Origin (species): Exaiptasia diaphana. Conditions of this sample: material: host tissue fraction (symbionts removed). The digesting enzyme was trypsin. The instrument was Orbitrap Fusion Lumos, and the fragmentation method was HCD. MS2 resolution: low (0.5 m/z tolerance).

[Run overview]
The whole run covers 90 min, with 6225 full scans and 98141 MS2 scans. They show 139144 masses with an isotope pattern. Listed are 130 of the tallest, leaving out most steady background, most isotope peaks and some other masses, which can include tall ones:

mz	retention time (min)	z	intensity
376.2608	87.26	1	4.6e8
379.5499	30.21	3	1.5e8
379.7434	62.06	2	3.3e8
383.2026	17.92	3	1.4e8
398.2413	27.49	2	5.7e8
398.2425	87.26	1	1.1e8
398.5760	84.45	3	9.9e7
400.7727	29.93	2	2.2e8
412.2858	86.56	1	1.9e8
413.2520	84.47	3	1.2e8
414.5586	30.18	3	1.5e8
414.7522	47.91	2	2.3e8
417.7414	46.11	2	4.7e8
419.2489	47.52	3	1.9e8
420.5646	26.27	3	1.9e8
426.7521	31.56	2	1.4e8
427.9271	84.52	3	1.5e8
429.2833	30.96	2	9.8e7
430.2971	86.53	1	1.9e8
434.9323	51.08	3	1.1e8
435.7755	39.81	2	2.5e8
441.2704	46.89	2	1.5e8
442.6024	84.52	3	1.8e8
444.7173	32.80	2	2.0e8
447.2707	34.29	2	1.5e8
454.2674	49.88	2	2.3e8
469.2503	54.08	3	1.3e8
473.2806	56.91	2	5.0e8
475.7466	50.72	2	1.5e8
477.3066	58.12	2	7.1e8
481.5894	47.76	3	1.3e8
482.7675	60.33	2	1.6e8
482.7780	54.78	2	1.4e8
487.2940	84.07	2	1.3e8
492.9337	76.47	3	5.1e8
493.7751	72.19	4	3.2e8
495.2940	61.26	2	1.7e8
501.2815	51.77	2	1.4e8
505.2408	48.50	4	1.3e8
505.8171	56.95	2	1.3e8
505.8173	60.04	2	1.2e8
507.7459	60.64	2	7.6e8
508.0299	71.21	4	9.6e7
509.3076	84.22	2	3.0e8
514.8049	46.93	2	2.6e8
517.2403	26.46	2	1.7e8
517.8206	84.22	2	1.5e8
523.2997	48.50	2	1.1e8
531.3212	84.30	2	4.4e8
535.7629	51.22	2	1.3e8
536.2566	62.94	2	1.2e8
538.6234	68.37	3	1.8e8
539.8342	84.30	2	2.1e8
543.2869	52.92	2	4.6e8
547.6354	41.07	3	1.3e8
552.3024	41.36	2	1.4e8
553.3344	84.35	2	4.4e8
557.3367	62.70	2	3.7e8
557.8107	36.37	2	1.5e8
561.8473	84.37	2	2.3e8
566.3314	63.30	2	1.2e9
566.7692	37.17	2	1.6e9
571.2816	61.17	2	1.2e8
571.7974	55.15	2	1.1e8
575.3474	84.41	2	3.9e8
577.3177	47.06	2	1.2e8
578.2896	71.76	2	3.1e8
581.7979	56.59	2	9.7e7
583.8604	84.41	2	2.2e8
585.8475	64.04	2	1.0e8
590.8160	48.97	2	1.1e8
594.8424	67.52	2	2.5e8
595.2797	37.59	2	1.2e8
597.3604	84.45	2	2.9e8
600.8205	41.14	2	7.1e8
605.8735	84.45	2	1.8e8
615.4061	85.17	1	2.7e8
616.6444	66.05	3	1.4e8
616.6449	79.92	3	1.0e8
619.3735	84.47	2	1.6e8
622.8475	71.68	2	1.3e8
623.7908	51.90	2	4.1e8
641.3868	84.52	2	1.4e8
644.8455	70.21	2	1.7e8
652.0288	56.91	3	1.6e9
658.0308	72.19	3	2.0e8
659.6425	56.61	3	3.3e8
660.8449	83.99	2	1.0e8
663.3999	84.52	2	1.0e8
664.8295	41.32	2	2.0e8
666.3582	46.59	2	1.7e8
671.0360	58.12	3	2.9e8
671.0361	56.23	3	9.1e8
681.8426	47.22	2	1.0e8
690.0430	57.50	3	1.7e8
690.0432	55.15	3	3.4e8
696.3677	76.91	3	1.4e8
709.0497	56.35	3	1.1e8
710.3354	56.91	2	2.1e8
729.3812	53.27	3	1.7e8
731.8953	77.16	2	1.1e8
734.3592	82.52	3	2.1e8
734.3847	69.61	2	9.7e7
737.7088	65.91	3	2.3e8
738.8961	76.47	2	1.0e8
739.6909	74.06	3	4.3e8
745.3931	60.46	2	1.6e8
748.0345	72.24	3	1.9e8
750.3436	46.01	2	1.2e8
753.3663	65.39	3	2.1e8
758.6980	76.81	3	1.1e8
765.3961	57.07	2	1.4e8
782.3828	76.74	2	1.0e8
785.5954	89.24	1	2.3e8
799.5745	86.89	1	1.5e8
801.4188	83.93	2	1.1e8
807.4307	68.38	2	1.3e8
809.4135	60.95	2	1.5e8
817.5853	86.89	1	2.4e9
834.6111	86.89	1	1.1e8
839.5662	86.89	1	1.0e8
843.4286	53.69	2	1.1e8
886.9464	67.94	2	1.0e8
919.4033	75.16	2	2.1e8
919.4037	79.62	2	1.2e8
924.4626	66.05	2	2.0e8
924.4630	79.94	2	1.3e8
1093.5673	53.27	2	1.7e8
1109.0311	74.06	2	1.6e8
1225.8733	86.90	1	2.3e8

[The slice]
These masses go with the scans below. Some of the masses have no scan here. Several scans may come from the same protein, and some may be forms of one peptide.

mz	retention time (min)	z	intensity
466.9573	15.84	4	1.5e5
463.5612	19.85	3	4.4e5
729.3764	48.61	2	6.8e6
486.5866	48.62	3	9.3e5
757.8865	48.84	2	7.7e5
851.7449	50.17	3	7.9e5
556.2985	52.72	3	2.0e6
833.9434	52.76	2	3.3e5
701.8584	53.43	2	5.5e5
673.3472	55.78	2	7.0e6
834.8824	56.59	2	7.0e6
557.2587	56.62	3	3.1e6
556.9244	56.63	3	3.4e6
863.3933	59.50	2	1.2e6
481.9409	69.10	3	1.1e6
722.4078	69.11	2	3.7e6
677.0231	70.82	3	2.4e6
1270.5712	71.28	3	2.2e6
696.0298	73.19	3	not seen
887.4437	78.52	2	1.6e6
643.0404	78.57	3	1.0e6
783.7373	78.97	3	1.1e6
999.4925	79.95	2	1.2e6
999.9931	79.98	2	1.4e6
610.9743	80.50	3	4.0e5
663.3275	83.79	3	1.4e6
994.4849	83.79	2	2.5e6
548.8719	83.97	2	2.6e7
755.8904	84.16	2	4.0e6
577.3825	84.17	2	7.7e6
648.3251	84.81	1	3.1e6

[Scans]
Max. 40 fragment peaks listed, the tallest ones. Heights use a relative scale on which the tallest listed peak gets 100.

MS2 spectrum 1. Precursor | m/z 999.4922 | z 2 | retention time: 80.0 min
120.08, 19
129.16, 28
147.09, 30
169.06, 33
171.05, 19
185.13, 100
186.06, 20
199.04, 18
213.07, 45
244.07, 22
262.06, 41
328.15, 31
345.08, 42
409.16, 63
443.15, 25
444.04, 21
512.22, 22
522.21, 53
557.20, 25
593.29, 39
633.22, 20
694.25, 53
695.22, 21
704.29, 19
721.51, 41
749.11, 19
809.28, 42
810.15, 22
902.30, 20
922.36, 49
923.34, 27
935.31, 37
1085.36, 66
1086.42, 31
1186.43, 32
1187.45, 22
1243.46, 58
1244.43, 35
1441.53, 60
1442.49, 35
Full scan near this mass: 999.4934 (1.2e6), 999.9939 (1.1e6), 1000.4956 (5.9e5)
Leading candidate: VIDDNPTGTYLDTALFDK, probability 0.99
Protein: Uncharacterized protein (A0A913XDU9)
Ions assigned:
- 147.09: y1+
- 262.06: y2+
- 409.16: y3+
- 522.21: y4+
- 593.29: y5+
- 694.25: y6+
- 809.28: y7+
- 922.36: y8+
- 1085.36: y9+
- 1186.43: y10+
- 1243.46: y11+
- 1441.53: y13+
- 721.51: y13++
- 213.07: b2+
- 328.15: b3+
- 443.15: b4+
- 557.20: b5+
- 129.16: y1-H2O+
- 244.07: y2-H2O+
- 185.13: a2+
- 120.08: imm F
- 695.22: y6+ 13C
- 810.15: y7+ 13C
- 923.34: y8+ 13C
- 1086.42: y9+ 13C
- 1187.45: y10+ 13C
- 1244.43: y11+ 13C
- 1442.49: y13+ 13C

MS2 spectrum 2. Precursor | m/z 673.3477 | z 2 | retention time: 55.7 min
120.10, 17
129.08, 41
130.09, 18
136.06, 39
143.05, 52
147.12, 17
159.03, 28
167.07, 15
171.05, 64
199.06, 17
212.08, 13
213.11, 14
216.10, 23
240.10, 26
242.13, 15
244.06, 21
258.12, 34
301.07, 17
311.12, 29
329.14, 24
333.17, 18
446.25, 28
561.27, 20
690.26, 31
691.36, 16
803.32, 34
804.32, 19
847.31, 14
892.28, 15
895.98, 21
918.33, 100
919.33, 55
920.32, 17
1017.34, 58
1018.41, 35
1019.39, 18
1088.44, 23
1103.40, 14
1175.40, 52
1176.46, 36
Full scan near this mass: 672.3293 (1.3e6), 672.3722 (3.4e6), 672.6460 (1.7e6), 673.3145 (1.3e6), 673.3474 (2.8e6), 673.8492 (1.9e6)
Leading candidate: VASAVDIEDLGEK, probability 0.99
Protein: Iron-binding zinc finger CDGSH type domain-containing protein (A0A913XDZ0)
Ions assigned:
- 147.12: y1+
- 333.17: y3+
- 446.25: y4+
- 561.27: y5+
- 690.26: y6+
- 803.32: y7+
- 918.33: y8+
- 1017.34: y9+
- 1088.44: y10+
- 1175.40: y11+
- 171.05: b2+
- 258.12: b3+
- 329.14: b4+
- 129.08: y1-H2O+
- 240.10: b3-H2O+
- 311.12: b4-H2O+
- 143.05: a2+
- 301.07: a4+
- 691.36: y6+ 13C
- 804.32: y7+ 13C
- 919.33: y8+ 13C
- 1018.41: y9+ 13C
- 1176.46: y11+ 13C

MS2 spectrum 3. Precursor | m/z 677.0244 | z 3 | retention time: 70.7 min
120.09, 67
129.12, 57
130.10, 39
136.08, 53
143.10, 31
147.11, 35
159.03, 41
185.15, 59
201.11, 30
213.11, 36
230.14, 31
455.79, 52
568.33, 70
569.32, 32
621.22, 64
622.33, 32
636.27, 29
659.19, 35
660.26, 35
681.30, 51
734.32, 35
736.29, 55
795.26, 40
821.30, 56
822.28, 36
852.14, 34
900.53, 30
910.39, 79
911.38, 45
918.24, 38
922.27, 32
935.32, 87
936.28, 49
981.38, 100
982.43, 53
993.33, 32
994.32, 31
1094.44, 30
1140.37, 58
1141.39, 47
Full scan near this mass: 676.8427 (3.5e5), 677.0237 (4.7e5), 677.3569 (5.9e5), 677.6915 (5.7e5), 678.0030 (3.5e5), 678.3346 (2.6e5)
Leading candidate: VRVNVLNDALNSIC(cam)NAEK, probability 0.99
Protein: Uncharacterized protein (A0A913XZU8)
Ions assigned:
- 147.11: y1+
- 621.22: y5+
- 734.32: y6+
- 821.30: y7+
- 935.32: y8+
- 568.33: b5+
- 681.30: b6+
- 795.26: b7+
- 910.39: b8+
- 455.79: b8++
- 981.38: b9+
- 1094.44: b10+
- 569.32: b5+ 13C
- 622.33: y5+ 13C
- 822.28: y7+ 13C
- 911.38: b8+ 13C
- 936.28: y8+ 13C
- 982.43: b9+ 13C

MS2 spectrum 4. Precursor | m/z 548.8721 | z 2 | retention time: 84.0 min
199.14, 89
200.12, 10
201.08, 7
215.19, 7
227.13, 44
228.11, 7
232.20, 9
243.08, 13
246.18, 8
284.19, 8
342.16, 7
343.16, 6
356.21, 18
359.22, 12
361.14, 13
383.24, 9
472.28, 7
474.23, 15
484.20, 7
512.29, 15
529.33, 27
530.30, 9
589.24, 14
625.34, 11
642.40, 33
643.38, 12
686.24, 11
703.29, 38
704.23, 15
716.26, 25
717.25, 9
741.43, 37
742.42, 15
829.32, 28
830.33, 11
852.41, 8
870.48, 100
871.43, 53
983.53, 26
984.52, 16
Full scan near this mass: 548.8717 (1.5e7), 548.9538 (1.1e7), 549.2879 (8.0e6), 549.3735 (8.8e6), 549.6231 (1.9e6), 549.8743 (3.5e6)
Leading candidate: ILEVIGLIVK, probability 0.99
Protein: Uncharacterized protein (A0A913X7A5)
Ions assigned:
- 246.18: y2+
- 359.22: y3+
- 472.28: y4+
- 529.33: y5+
- 642.40: y6+
- 741.43: y7+
- 870.48: y8+
- 983.53: y9+
- 227.13: b2+
- 356.21: b3+
- 625.34: b6+
- 342.16: y3-NH3+
- 512.29: y5-NH3+
- 199.14: a2+
- 530.30: y5+ 13C
- 643.38: y6+ 13C
- 742.42: y7+ 13C
- 871.43: y8+ 13C
- 984.52: y9+ 13C

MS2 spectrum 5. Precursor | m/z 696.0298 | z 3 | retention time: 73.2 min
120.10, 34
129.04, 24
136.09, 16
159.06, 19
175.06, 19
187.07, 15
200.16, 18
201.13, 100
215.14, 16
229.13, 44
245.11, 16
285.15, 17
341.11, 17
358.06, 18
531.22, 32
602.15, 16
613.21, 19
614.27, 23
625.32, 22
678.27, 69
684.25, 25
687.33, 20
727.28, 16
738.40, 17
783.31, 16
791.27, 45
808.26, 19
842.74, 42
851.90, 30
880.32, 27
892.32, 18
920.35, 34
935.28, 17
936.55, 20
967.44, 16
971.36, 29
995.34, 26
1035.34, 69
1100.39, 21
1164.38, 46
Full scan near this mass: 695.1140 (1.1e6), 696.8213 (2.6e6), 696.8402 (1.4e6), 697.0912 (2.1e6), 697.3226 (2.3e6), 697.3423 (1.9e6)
Leading candidate: (cam)-VRVNVLNDALNSIC(cam)NAEK, probability 0.35
Protein: Uncharacterized protein (A0A913XZU8), if the peptide is right
Ions assigned:
- 935.28: y8+
- 625.32: b5+
- 738.40: b6+
- 967.44: b8+
- 285.15: a2+
- 129.04: a1+ or y1-H2O+

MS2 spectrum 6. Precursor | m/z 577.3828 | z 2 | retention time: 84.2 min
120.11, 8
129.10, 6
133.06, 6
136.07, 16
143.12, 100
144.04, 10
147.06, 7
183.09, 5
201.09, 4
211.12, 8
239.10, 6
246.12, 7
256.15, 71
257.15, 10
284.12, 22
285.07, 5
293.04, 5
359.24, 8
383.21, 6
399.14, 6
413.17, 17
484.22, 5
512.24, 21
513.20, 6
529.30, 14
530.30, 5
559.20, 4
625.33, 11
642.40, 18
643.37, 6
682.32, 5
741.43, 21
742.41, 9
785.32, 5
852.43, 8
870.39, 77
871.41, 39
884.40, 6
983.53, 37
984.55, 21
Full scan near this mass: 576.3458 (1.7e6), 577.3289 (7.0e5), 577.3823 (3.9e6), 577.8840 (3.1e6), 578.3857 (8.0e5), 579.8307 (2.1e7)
Against scan 4, this peptide measures about 57.02 Da heavier. Recurring here: that scan's y2+, y3+, y5+, y6+, y7+, y8+ and y9+. Shifted by that mass: that scan's b2+ to 284.12, b3+ to 413.17, b6+ to 682.32.
Leading candidate: (cam)-ILEVIGLIVK, probability 0.85
Protein: Uncharacterized protein (A0A913X7A5)
Ions assigned:
- 147.06: y1+
- 246.12: y2+
- 359.24: y3+
- 529.30: y5+
- 642.40: y6+
- 741.43: y7+
- 870.39: y8+
- 983.53: y9+
- 284.12: b2+
- 413.17: b3+
- 512.24: b4+
- 625.33: b5+
- 682.32: b6+
- 129.10: y1-H2O+
- 852.43: y8-H2O+
- 143.12: a1+
- 256.15: a2+
- 484.22: a4+
- 513.20: b4+ 13C
- 530.30: y5+ 13C
- 643.37: y6+ 13C
- 742.41: y7+ 13C
- 871.41: y8+ 13C
- 984.55: y9+ 13C

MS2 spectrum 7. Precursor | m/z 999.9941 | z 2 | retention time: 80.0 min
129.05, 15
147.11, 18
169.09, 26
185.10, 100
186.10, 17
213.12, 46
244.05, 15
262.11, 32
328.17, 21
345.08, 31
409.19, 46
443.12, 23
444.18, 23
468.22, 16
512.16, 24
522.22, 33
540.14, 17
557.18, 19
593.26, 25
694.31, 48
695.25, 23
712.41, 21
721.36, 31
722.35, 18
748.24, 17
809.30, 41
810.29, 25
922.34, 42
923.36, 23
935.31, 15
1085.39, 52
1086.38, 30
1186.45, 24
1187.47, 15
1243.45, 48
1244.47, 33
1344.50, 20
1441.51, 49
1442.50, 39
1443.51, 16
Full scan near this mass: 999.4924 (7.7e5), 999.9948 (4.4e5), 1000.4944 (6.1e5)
Leading candidate: VIDDNPTGTYLDTALFDK at M+1, probability 0.99
Protein: Uncharacterized protein (A0A913XDU9)
Ions assigned:
- 147.11: y1+
- 262.11: y2+
- 409.19: y3+
- 522.22: y4+
- 593.26: y5+
- 694.31: y6+
- 809.30: y7+
- 922.34: y8+
- 1085.39: y9+
- 1186.45: y10+
- 1243.45: y11+
- 1344.50: y12+
- 1441.51: y13+
- 721.36: y13++
- 213.12: b2+
- 328.17: b3+
- 443.12: b4+
- 557.18: b5+
- 129.05: y1-H2O+
- 244.05: y2-H2O+
- 712.41: y13-H2O++
- 540.14: b5-NH3+
- 185.10: a2+
- 695.25: y6+ 13C
- 810.29: y7+ 13C
- 923.36: y8+ 13C
- 1086.38: y9+ 13C
- 1187.47: y10+ 13C
- 1244.47: y11+ 13C
- 1442.50: y13+ 13C

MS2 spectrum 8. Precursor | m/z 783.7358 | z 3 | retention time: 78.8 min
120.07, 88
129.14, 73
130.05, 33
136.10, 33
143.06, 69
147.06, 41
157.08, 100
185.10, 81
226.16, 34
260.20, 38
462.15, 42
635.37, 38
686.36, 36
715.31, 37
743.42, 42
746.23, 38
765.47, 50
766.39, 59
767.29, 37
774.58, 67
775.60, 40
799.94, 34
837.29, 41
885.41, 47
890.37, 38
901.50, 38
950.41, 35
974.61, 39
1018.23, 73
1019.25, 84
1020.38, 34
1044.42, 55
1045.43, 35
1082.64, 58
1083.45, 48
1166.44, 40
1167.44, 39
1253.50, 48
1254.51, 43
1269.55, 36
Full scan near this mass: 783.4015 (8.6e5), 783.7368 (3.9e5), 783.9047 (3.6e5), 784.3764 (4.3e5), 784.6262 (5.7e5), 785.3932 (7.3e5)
Leading candidate: ALESFSDSELPKPSLGDLSDLK at M+1, probability 0.99
Protein: Sorting nexin-8 (A0A913X5M4)
Ions assigned:
- 147.06: y1+
- 260.20: y2+
- 462.15: y4+
- 1044.42: y10+
- 1269.55: y12+
- 635.37: y12++
- 799.94: y15++
- 974.61: y18++
- 1018.23: y19++
- 1082.64: y20++
- 185.10: b2+
- 837.29: b8+
- 157.08: a2+
- 120.07: imm F
- 1045.43: y10+ 13C

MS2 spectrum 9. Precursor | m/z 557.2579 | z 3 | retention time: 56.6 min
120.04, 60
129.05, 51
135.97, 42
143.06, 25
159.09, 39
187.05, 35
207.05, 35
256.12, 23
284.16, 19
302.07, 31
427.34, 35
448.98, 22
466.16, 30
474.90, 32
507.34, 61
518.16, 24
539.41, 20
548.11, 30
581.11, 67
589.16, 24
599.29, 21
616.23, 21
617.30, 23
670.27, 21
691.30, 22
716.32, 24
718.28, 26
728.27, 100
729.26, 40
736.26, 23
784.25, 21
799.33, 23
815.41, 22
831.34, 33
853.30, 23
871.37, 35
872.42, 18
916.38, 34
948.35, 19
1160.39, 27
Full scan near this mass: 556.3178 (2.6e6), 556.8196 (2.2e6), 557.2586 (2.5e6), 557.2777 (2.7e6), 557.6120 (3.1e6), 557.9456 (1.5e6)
Leading candidate: DADVINSAM(ox)FAAENGK at M+1, probability 0.85
Protein: Uncharacterized protein (A0A913X7A5)
Ions assigned:
- 518.16: y5+
- 589.16: y6+
- 736.26: y7+
- 187.05: b2+
- 302.07: b3+
- 129.05: y1-H2O+
- 718.28: y7-H2O+
- 284.16: b3-H2O+
- 159.09: a2+
- 120.04: imm F

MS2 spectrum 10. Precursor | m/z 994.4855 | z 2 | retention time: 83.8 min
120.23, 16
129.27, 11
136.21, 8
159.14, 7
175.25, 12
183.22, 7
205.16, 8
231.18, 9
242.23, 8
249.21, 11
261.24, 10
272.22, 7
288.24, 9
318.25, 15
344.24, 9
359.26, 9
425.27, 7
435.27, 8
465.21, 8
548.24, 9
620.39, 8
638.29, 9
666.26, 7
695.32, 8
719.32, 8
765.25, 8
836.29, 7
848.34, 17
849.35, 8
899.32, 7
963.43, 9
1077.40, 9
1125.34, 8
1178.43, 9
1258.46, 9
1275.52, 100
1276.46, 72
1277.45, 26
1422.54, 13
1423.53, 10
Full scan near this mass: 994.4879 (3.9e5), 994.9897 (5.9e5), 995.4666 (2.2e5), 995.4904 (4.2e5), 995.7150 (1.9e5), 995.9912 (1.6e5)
Leading candidate: GFIM(ox)TFPTNDEVNFALR, probability 0.99
Protein: Tyrosinase (A0A913XBD1)
Ions assigned:
- 175.25: y1+
- 288.24: y2+
- 359.26: y3+
- 620.39: y5+
- 719.32: y6+
- 848.34: y7+
- 963.43: y8+
- 1077.40: y9+
- 1178.43: y10+
- 1275.52: y11+
- 638.29: y11++
- 1422.54: y12+
- 836.29: y14++
- 205.16: b2+
- 318.25: b3+
- 465.21: b4+
- 1258.46: y11-NH3+
- 548.24: b5-H2O+
- 695.32: b6-H2O+
- 120.23: imm F
- 849.35: y7+ 13C
- 1276.46: y11+ 13C
- 1423.53: y12+ 13C

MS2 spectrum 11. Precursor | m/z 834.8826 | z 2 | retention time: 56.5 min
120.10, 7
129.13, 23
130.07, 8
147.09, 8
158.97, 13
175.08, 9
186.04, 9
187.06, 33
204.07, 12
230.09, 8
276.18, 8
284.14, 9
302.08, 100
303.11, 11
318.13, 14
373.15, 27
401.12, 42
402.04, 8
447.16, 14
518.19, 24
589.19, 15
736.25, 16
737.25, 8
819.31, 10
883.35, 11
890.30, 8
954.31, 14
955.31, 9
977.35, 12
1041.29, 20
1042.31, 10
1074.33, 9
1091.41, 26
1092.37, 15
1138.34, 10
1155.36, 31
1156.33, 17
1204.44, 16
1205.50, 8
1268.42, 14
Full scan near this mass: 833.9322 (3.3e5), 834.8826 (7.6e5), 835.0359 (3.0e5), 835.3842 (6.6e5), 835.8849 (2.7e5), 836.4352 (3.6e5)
Leading candidate: DADVINSAM(ox)FAAENGK, probability 0.99
Protein: Uncharacterized protein (A0A913X7A5)
Ions assigned:
- 147.09: y1+
- 204.07: y2+
- 318.13: y3+
- 447.16: y4+
- 518.19: y5+
- 589.19: y6+
- 736.25: y7+
- 883.35: y8+
- 954.31: y9+
- 1041.29: y10+
- 1155.36: y11+
- 1268.42: y12+
- 187.06: b2+
- 302.08: b3+
- 401.12: b4+
- 129.13: y1-H2O+
- 186.04: y2-H2O+
- 1138.34: y11-NH3+
- 284.14: b3-H2O+
- 1204.44: b12-H2O+
- 158.97: a2+
- 373.15: a4+
- 120.10: imm F
- 402.04: b4+ 13C
- 737.25: y7+ 13C
- 955.31: y9+ 13C
- 1042.31: y10+ 13C
- 1156.33: y11+ 13C

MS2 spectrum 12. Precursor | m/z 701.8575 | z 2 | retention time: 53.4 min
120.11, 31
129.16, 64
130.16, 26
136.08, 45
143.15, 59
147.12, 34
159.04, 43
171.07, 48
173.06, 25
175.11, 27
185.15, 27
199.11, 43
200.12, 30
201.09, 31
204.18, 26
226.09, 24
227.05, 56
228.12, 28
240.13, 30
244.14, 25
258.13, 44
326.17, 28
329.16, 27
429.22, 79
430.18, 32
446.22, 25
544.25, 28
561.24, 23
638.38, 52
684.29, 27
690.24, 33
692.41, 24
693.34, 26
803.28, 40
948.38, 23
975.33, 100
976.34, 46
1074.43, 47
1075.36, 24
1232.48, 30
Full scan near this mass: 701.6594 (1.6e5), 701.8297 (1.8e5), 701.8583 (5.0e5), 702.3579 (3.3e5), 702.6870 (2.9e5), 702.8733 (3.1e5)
Leading candidate: unassigned

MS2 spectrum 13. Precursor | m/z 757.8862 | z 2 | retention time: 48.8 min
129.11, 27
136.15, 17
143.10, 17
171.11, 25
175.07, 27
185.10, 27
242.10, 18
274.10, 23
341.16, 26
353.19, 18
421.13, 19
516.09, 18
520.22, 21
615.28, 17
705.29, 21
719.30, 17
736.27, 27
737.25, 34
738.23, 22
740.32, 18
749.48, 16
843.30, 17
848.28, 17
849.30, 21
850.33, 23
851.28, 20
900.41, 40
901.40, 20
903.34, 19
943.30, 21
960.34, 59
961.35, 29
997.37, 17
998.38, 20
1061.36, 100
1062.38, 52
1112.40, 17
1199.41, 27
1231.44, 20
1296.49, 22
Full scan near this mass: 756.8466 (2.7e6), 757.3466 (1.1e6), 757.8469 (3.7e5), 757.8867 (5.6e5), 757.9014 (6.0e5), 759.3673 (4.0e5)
Leading candidate: ATGD(cam)NVGPLIVNC(cam)K, probability 0.15; alternatively (cam)-ATGDNVGPLIVNC(cam)K, probability 0.15
The peaks do not settle the modification site.
Protein: Iron-binding zinc finger CDGSH type domain-containing protein (A0A913XDZ0), if the peptide is right
Ions assigned (top candidate):
- 421.13: y3+
- 520.22: y4+
- 843.30: y7+
- 900.41: y8+
- 516.09: b5+
- 615.28: b6+
- 129.11: y1-H2O+
- 901.40: y8+ 13C

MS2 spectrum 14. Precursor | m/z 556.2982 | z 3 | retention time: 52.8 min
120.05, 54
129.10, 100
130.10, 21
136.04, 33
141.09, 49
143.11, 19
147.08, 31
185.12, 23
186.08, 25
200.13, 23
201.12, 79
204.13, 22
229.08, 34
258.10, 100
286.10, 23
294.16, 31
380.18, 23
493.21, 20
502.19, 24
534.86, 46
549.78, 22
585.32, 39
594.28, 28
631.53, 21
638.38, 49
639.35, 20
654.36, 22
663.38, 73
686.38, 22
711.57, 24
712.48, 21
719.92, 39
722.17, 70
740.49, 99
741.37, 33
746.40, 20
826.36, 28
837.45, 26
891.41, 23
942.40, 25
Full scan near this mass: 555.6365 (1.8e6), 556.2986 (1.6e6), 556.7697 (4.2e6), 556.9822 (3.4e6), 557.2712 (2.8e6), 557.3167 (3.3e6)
Leading candidate: DLLGVTNQHSGIVEGK, probability 0.90
Protein: Tyrosinase (A0A913XBD1)
Ions assigned:
- 147.08: y1+
- 204.13: y2+
- 826.36: y8+
- 534.86: y10++
- 585.32: y11++
- 663.38: y13++
- 719.92: y14++
- 229.08: b2+
- 200.13: b4++
- 129.10: y1-H2O+
- 186.08: y2-H2O+
- 654.36: y13-H2O++
- 201.12: a2+

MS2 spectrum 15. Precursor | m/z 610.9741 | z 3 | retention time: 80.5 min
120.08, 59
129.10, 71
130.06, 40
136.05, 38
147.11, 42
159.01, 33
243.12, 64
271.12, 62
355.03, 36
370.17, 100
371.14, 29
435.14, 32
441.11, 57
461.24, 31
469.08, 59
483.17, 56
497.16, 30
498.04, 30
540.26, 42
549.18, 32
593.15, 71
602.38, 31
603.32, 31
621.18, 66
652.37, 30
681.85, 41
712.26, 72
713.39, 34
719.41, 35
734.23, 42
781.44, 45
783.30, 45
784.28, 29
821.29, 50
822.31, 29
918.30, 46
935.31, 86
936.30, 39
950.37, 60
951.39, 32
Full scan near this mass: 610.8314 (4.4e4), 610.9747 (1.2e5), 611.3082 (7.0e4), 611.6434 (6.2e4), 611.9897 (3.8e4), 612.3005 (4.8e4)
Relative to scan 3, this peptide measures about 198.15 Da lighter. Recurring here: scan 3's y1+, y5+, y6+, y7+ and y8+. Shifted by that mass: that scan's b5+ to 370.17 (b3+ here), b6+ to 483.17 (b4+ here), b8+ to 712.26 (b6+ here), b9+ to 783.30 (b7+ here).
Leading candidate: (cam)-VNVLNDALNSIC(cam)NAEK, probability 0.75
Protein: Uncharacterized protein (A0A913XZU8), if the peptide is right
Ions assigned:
- 147.11: y1+
- 461.24: y4+
- 621.18: y5+
- 734.23: y6+
- 821.29: y7+
- 935.31: y8+
- 271.12: b2+
- 370.17: b3+
- 483.17: b4+
- 712.26: b6+
- 783.30: b7+
- 549.18: b10++
- 243.12: a2+
- 129.10: a1+ or y1-H2O+
- 497.16: b9-H2O++ or b9-NH3++
- 371.14: b3+ 13C
- 713.39: b6+ 13C
- 784.28: b7+ 13C
- 822.31: y7+ 13C
- 936.30: y8+ 13C

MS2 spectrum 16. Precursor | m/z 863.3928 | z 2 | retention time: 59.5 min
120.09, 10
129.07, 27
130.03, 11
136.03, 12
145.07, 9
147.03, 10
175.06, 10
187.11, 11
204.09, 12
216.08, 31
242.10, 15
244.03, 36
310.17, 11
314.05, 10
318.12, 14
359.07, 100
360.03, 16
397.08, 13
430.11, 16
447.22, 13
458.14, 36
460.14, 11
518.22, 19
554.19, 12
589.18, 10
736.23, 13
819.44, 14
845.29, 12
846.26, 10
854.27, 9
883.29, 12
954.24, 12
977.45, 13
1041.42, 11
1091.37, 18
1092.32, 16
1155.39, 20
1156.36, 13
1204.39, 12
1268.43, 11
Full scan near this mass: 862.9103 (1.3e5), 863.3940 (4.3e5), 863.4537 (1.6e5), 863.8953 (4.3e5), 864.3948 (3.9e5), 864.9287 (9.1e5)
Relative to scan 11, this peptide measures about 57.02 Da heavier. Shared peaks include scan 11's y5+, y6+, y7+, y8+, y9+, y10+, y11+ and y12+. Shifted by that mass: that scan's b2+ to 244.03, b3+ to 359.07, b4+ to 458.14.
Leading candidate: (cam)-DADVINSAM(ox)FAAENGK, probability 0.55; alternatively D(cam)ADVINSAM(ox)FAAENGK, probability 0.10; alternatively DAD(cam)VINSAM(ox)FAAENGK, probability 0.05
The peaks do not settle the modification site.
Protein: Uncharacterized protein (A0A913X7A5), if the peptide is right
Ions assigned (top candidate):
- 147.03: y1+
- 204.09: y2+
- 318.12: y3+
- 447.22: y4+
- 518.22: y5+
- 589.18: y6+
- 736.23: y7+
- 883.29: y8+
- 954.24: y9+
- 1041.42: y10+
- 1155.39: y11+
- 1268.43: y12+
- 244.03: b2+
- 359.07: b3+
- 458.14: b4+
- 129.07: y1-H2O+
- 187.11: y2-NH3+
- 554.19: b5-NH3+
- 145.07: a1+
- 216.08: a2+
- 430.11: a4+ or y4-NH3+
- 854.27: p-H2O++
- 120.09: imm F
- 360.03: b3+ 13C
- 1156.36: y11+ 13C

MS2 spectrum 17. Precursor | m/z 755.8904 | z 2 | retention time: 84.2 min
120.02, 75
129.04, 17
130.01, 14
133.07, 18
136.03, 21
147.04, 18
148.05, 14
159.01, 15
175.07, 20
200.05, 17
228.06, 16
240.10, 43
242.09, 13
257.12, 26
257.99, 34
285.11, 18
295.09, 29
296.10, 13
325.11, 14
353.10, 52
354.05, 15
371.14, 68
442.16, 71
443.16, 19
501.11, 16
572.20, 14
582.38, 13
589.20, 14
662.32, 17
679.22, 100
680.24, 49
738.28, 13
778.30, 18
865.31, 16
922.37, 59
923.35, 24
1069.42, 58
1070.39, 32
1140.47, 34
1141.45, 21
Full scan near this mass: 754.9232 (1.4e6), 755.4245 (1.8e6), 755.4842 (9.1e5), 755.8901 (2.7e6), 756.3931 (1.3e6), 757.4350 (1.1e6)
Leading candidate: (ac)-AGSLAFGSVPPFYR, probability 0.99
Protein: Sorting nexin-8 (A0A913X5M4)
Ions assigned:
- 175.07: y1+
- 582.38: y4+
- 679.22: y5+
- 778.30: y6+
- 865.31: y7+
- 922.37: y8+
- 1069.42: y9+
- 1140.47: y10+
- 257.99: b3+
- 371.14: b4+
- 442.16: b5+
- 589.20: b6+
- 353.10: b4-H2O+
- 572.20: b6-NH3+
- 120.02: imm F
- 136.03: imm Y
- 354.05: b4-H2O+ 13C
- 443.16: b5+ 13C
- 680.24: y5+ 13C
- 923.35: y8+ 13C
- 1070.39: y9+ 13C
- 1141.45: y10+ 13C

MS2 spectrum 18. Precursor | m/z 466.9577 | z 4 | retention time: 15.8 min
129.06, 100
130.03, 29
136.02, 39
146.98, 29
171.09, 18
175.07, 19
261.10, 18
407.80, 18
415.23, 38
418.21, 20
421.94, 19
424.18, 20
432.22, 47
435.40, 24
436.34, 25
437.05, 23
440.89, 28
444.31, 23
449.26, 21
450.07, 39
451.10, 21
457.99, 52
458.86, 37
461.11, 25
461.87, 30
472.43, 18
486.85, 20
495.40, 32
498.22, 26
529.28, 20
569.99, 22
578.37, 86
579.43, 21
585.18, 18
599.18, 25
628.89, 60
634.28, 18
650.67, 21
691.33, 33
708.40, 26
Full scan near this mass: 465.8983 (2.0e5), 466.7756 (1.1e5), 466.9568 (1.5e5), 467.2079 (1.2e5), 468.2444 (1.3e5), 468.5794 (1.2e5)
Leading candidate: SSKFPYC(cam)DGSHNSHNK, probability 0.99
Protein: Iron-binding zinc finger CDGSH type domain-containing protein (A0A913XDZ0)
Ions assigned:
- 146.98: y1+
- 261.10: y2+
- 599.18: y5+
- 440.89: y8++
- 498.22: y9++
- 578.37: y10++
- 708.40: y12++
- 175.07: b2+
- 450.07: b4+
- 129.06: y1-H2O+
- 136.02: imm Y

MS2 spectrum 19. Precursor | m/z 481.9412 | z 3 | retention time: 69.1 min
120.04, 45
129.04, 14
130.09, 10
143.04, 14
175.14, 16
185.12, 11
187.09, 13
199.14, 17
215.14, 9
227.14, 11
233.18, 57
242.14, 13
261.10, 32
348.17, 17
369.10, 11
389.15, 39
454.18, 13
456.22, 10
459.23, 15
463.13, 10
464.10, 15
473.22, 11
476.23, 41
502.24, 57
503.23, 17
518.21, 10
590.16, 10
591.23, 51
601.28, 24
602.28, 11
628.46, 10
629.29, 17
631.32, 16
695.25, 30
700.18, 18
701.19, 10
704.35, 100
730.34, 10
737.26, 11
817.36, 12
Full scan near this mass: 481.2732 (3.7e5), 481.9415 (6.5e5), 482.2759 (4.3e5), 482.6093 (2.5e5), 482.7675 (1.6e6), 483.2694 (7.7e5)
Leading candidate: IQTIEEEVITLR, probability 0.99
Protein: Tumor protein D52 (A0A913X165)
Ions assigned:
- 175.14: y1+
- 389.15: y3+
- 502.24: y4+
- 601.28: y5+
- 730.34: y6+
- 242.14: b2+
- 456.22: b4+
- 476.23: p-H2O+++
- 503.23: y4+ 13C
- 602.28: y5+ 13C

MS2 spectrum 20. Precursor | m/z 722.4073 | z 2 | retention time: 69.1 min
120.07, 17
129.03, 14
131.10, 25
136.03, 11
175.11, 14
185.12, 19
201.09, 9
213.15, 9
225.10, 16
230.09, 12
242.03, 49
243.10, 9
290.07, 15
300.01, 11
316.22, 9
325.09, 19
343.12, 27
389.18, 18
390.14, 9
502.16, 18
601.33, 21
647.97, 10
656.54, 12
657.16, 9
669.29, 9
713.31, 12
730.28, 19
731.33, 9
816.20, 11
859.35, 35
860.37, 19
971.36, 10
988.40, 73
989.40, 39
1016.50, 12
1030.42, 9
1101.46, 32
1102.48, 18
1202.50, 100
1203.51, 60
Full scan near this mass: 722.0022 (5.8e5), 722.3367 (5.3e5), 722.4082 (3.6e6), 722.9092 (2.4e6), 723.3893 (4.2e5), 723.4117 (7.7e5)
The same neutral mass as scan 19, at another charge and at about the same time. The peaks in common include scan 19's b2+, y1+, y3+, y4+, y5+ and y6+.
Leading candidate: IQTIEEEVITLR, probability 0.99
Protein: Tumor protein D52 (A0A913X165)
Ions assigned:
- 175.11: y1+
- 389.18: y3+
- 502.16: y4+
- 601.33: y5+
- 730.28: y6+
- 859.35: y7+
- 988.40: y8+
- 1101.46: y9+
- 1202.50: y10+
- 242.03: b2+
- 343.12: b3+
- 971.36: y8-NH3+
- 225.10: b2-NH3+
- 325.09: b3-H2O+
- 731.33: y6+ 13C
- 860.37: y7+ 13C
- 989.40: y8+ 13C
- 1102.48: y9+ 13C
- 1203.51: y10+ 13C

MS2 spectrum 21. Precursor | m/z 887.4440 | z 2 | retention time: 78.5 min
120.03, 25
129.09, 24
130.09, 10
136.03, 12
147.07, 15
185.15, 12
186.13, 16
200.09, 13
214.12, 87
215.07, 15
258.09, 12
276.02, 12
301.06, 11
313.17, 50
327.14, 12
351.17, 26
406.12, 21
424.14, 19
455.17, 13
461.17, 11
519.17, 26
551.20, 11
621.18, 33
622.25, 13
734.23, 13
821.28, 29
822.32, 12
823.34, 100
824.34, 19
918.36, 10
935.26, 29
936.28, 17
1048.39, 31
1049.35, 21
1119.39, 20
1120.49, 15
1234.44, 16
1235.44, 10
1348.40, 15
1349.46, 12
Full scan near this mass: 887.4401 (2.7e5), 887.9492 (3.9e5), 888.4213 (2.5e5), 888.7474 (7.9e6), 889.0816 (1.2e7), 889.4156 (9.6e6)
Against scan 3, this peptide measures about 255.18 Da lighter. Shared peaks include that scan's y1+, y5+, y6+, y7+ and y8+. Moved by the same mass: that scan's b5+ to 313.17 (b3+ here).
Leading candidate: VNVLNDALNSIC(cam)NAEK, probability 0.99
Protein: Uncharacterized protein (A0A913XZU8)
Ions assigned:
- 147.07: y1+
- 276.02: y2+
- 461.17: y4+
- 621.18: y5+
- 734.23: y6+
- 821.28: y7+
- 935.26: y8+
- 1048.39: y9+
- 1119.39: y10+
- 1234.44: y11+
- 1348.40: y12+
- 214.12: b2+
- 313.17: b3+
- 129.09: y1-H2O+
- 258.09: y2-H2O+
- 918.36: y8-NH3+
- 551.20: y10-H2O++
- 186.13: a2+
- 622.25: y5+ 13C
- 936.28: y8+ 13C
- 1049.35: y9+ 13C
- 1120.49: y10+ 13C
- 1235.44: y11+ 13C
- 1349.46: y12+ 13C

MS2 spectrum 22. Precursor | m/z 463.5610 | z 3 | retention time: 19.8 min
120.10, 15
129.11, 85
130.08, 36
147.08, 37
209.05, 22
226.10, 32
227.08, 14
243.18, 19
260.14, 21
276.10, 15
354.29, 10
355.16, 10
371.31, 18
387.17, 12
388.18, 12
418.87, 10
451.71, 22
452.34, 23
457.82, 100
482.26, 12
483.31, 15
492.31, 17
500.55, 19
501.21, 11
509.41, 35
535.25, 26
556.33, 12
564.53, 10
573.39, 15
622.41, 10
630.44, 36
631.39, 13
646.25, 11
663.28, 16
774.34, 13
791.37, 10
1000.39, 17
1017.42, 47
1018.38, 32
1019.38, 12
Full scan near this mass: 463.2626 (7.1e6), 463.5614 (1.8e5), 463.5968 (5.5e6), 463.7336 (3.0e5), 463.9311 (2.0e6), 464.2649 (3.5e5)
Leading candidate: EENQEEQNKIK, probability 0.90
Ions assigned:
- 147.08: y1+
- 260.14: y2+
- 388.18: y3+
- 129.11: y1-H2O+
- 243.18: y2-NH3+
- 355.16: b3-H2O+
- 483.31: b4-H2O+
- 492.31: b8-H2O++
- 556.33: b9-H2O++
- 501.21: b4+ or b8++
- 630.44: y5+ or y10++
- 457.82: p-H2O+++

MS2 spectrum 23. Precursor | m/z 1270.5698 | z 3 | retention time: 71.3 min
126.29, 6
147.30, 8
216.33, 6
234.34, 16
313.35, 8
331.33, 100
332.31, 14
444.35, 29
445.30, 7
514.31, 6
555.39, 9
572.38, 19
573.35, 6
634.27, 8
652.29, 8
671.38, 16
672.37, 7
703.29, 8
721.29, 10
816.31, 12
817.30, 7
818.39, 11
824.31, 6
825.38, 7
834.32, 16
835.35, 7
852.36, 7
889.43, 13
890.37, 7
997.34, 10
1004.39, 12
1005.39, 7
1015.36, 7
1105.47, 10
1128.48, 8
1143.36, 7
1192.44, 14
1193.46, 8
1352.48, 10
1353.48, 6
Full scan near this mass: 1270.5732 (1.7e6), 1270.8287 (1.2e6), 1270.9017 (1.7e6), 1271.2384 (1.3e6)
Leading candidate: SGTGSFDSIYQQTTSQANINNDQC(cam)STDAM(ox)VQLPSK, probability 0.90
Protein: Uncharacterized protein (A0A913X7A5)
Ions assigned:
- 147.30: y1+
- 234.34: y2+
- 331.33: y3+
- 444.35: y4+
- 572.38: y5+
- 671.38: y6+
- 818.39: y7+
- 889.43: y8+
- 1004.39: y9+
- 1105.47: y10+
- 1192.44: y11+
- 1352.48: y12+
- 652.29: b7+
- 852.36: b9+
- 1015.36: b10+
- 1143.36: b11+
- 555.39: y5-NH3+
- 634.27: b7-H2O+
- 721.29: b8-H2O+
- 834.32: b9-H2O+
- 997.34: b10-H2O+
- 824.31: a9+
- 573.35: y5+ 13C
- 672.37: y6+ 13C
- 835.35: b9-H2O+ 13C
- 890.37: y8+ 13C
- 1005.39: y9+ 13C
- 1193.46: y11+ 13C
- 1353.48: y12+ 13C

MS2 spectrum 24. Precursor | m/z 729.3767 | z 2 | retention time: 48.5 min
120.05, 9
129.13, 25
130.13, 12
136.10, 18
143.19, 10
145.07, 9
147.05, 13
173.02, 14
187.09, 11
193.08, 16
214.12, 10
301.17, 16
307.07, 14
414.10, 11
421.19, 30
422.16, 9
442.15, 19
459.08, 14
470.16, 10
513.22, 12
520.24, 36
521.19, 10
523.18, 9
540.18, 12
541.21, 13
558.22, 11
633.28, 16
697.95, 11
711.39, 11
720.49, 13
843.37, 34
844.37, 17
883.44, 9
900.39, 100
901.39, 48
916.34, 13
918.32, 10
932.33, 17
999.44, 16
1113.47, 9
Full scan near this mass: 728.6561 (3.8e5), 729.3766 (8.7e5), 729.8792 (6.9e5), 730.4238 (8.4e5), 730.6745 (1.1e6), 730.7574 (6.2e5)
Leading candidate: ATGDNVGPLIVNC(cam)K, probability 0.99
Protein: Iron-binding zinc finger CDGSH type domain-containing protein (A0A913XDZ0)
Ions assigned:
- 147.05: y1+
- 307.07: y2+
- 421.19: y3+
- 520.24: y4+
- 633.28: y5+
- 843.37: y7+
- 900.39: y8+
- 999.44: y9+
- 1113.47: y10+
- 173.02: b2+
- 459.08: b5+
- 558.22: b6+
- 129.13: y1-H2O+
- 883.44: y8-NH3+
- 442.15: b5-NH3+
- 540.18: b6-H2O+
- 541.21: b6-NH3+
- 145.07: a2+
- 720.49: p-H2O++
- 422.16: y3+ 13C
- 521.19: y4+ 13C
- 844.37: y7+ 13C
- 901.39: y8+ 13C

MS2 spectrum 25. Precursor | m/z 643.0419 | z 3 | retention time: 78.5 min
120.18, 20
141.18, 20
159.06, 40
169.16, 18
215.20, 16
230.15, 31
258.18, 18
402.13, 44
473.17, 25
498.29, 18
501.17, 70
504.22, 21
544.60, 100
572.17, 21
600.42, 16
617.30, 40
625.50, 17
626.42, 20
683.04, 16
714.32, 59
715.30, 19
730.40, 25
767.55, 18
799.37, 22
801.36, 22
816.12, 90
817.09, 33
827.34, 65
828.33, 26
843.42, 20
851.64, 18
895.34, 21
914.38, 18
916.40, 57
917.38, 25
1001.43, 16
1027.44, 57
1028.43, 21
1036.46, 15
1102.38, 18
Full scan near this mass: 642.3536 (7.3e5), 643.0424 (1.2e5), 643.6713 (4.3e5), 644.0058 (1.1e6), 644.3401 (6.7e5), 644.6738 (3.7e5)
Leading candidate: GAPAPGILTLTTSLSKPFR, probability 0.90
Protein: Rho guanine nucleotide exchange factor 7-like (A0A913YKA7)
Ions assigned:
- 1036.46: y9+
- 767.55: y14++
- 816.12: y15++
- 544.60: y15+++
- 851.64: y16++
- 600.42: y17+++
- 120.18: imm F

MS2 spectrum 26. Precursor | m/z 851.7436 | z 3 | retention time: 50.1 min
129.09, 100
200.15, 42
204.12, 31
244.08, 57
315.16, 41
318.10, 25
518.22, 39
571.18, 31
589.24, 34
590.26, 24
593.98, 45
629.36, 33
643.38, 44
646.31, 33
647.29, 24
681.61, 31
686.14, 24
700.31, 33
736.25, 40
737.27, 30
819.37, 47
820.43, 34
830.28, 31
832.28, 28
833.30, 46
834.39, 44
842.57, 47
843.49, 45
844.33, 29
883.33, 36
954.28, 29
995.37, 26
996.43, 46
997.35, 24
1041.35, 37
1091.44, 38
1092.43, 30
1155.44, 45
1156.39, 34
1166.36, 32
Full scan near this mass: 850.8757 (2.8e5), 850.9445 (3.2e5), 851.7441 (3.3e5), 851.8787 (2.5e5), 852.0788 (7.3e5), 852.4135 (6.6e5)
Relative to scan 11, the neutral mass is about 884.46 Da heavier. The peaks in common include scan 11's y3+, y5+, y6+, y7+, y8+, y9+, y10+ and y11+.
Leading candidate: AKEEIEGKDADVINSAM(ox)FAAENGK, probability 0.99
Protein: Uncharacterized protein (A0A913X7A5)
Ions assigned:
- 204.12: y2+
- 318.10: y3+
- 518.22: y5+
- 589.24: y6+
- 736.25: y7+
- 883.33: y8+
- 954.28: y9+
- 1041.35: y10+
- 1155.44: y11+
- 200.15: b2+
- 571.18: b5+
- 700.31: b6+
- 593.98: b11++
- 643.38: b12++
- 129.09: y1-H2O+
- 1156.39: y11+ 13C

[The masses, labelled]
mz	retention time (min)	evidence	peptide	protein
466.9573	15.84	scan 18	SSKFPYC(cam)DGSHNSHNK	Iron-binding zinc finger CDGSH type domain-containing protein (A0A913XDZ0)
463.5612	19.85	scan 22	EENQEEQNKIK	-
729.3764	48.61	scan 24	ATGDNVGPLIVNC(cam)K	Iron-binding zinc finger CDGSH type domain-containing protein (A0A913XDZ0)
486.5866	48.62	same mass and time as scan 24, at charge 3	ATGDNVGPLIVNC(cam)K	Iron-binding zinc finger CDGSH type domain-containing protein (A0A913XDZ0)
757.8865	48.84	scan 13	ATGD(cam)NVGPLIVNC(cam)K (only a guess)	Iron-binding zinc finger CDGSH type domain-containing protein (A0A913XDZ0), if the peptide is right
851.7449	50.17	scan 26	AKEEIEGKDADVINSAM(ox)FAAENGK	Uncharacterized protein (A0A913X7A5)
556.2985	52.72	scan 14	DLLGVTNQHSGIVEGK	Tyrosinase (A0A913XBD1)
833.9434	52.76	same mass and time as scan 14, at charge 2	DLLGVTNQHSGIVEGK	Tyrosinase (A0A913XBD1)
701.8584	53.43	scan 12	unassigned	-
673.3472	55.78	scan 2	VASAVDIEDLGEK	Iron-binding zinc finger CDGSH type domain-containing protein (A0A913XDZ0)
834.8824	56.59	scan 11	DADVINSAM(ox)FAAENGK	Uncharacterized protein (A0A913X7A5)
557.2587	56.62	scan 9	DADVINSAM(ox)FAAENGK at M+1	Uncharacterized protein (A0A913X7A5)
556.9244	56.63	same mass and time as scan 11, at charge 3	DADVINSAM(ox)FAAENGK	Uncharacterized protein (A0A913X7A5)
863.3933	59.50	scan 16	(cam)-DADVINSAM(ox)FAAENGK (uncertain)	Uncharacterized protein (A0A913X7A5), if the peptide is right
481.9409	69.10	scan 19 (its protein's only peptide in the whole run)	IQTIEEEVITLR	Tumor protein D52 (A0A913X165) (rests on one peptide)
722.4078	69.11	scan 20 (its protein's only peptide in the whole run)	IQTIEEEVITLR	Tumor protein D52 (A0A913X165) (rests on one peptide)
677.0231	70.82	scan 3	VRVNVLNDALNSIC(cam)NAEK	Uncharacterized protein (A0A913XZU8)
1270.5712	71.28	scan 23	SGTGSFDSIYQQTTSQANINNDQC(cam)STDAM(ox)VQLPSK	Uncharacterized protein (A0A913X7A5)
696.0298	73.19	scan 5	(cam)-VRVNVLNDALNSIC(cam)NAEK (only a guess)	Uncharacterized protein (A0A913XZU8), if the peptide is right
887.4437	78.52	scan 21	VNVLNDALNSIC(cam)NAEK	Uncharacterized protein (A0A913XZU8)
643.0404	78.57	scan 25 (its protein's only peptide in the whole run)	GAPAPGILTLTTSLSKPFR	Rho guanine nucleotide exchange factor 7-like (A0A913YKA7) (rests on one peptide)
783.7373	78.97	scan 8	ALESFSDSELPKPSLGDLSDLK at M+1	Sorting nexin-8 (A0A913X5M4)
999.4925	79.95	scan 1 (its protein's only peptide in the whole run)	VIDDNPTGTYLDTALFDK	Uncharacterized protein (A0A913XDU9) (rests on one peptide)
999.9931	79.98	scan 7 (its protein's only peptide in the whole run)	VIDDNPTGTYLDTALFDK at M+1	Uncharacterized protein (A0A913XDU9) (rests on one peptide)
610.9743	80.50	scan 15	(cam)-VNVLNDALNSIC(cam)NAEK (uncertain)	Uncharacterized protein (A0A913XZU8), if the peptide is right
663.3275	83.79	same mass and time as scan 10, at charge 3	GFIM(ox)TFPTNDEVNFALR	Tyrosinase (A0A913XBD1)
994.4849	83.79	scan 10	GFIM(ox)TFPTNDEVNFALR	Tyrosinase (A0A913XBD1)
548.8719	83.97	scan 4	ILEVIGLIVK	Uncharacterized protein (A0A913X7A5)
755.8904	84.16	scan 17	(ac)-AGSLAFGSVPPFYR	Sorting nexin-8 (A0A913X5M4)
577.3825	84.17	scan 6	(cam)-ILEVIGLIVK	Uncharacterized protein (A0A913X7A5)
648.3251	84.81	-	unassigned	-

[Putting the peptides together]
- Scans 2, 18 and 24: 3 peptides of Iron-binding zinc finger CDGSH type domain-containing protein (A0A913XDZ0). These scans cover residues 52-64 and 73-102 of its 105 residues. Scan 13 may belong here too.
- Scans 3 and 21: 2 peptides of Uncharacterized protein (A0A913XZU8). These scans cover residues 2-19 of its 130 residues. Scans 5 and 15 may belong here too.
- Scans 4, 6, 9, 11, 23 and 26: 4 peptides of Uncharacterized protein (A0A913X7A5). These scans cover residues 35-58, 128-137 and 141-175 of its 275 residues. Scan 16 may belong here too.
- Scans 8 and 17: 2 peptides of Sorting nexin-8 (A0A913X5M4). These scans cover residues 2-15 and 88-109 of its 516 residues.
- Scans 10 and 14: 2 peptides of Tyrosinase (A0A913XBD1). These scans cover residues 262-277 and 323-339 of its 518 residues.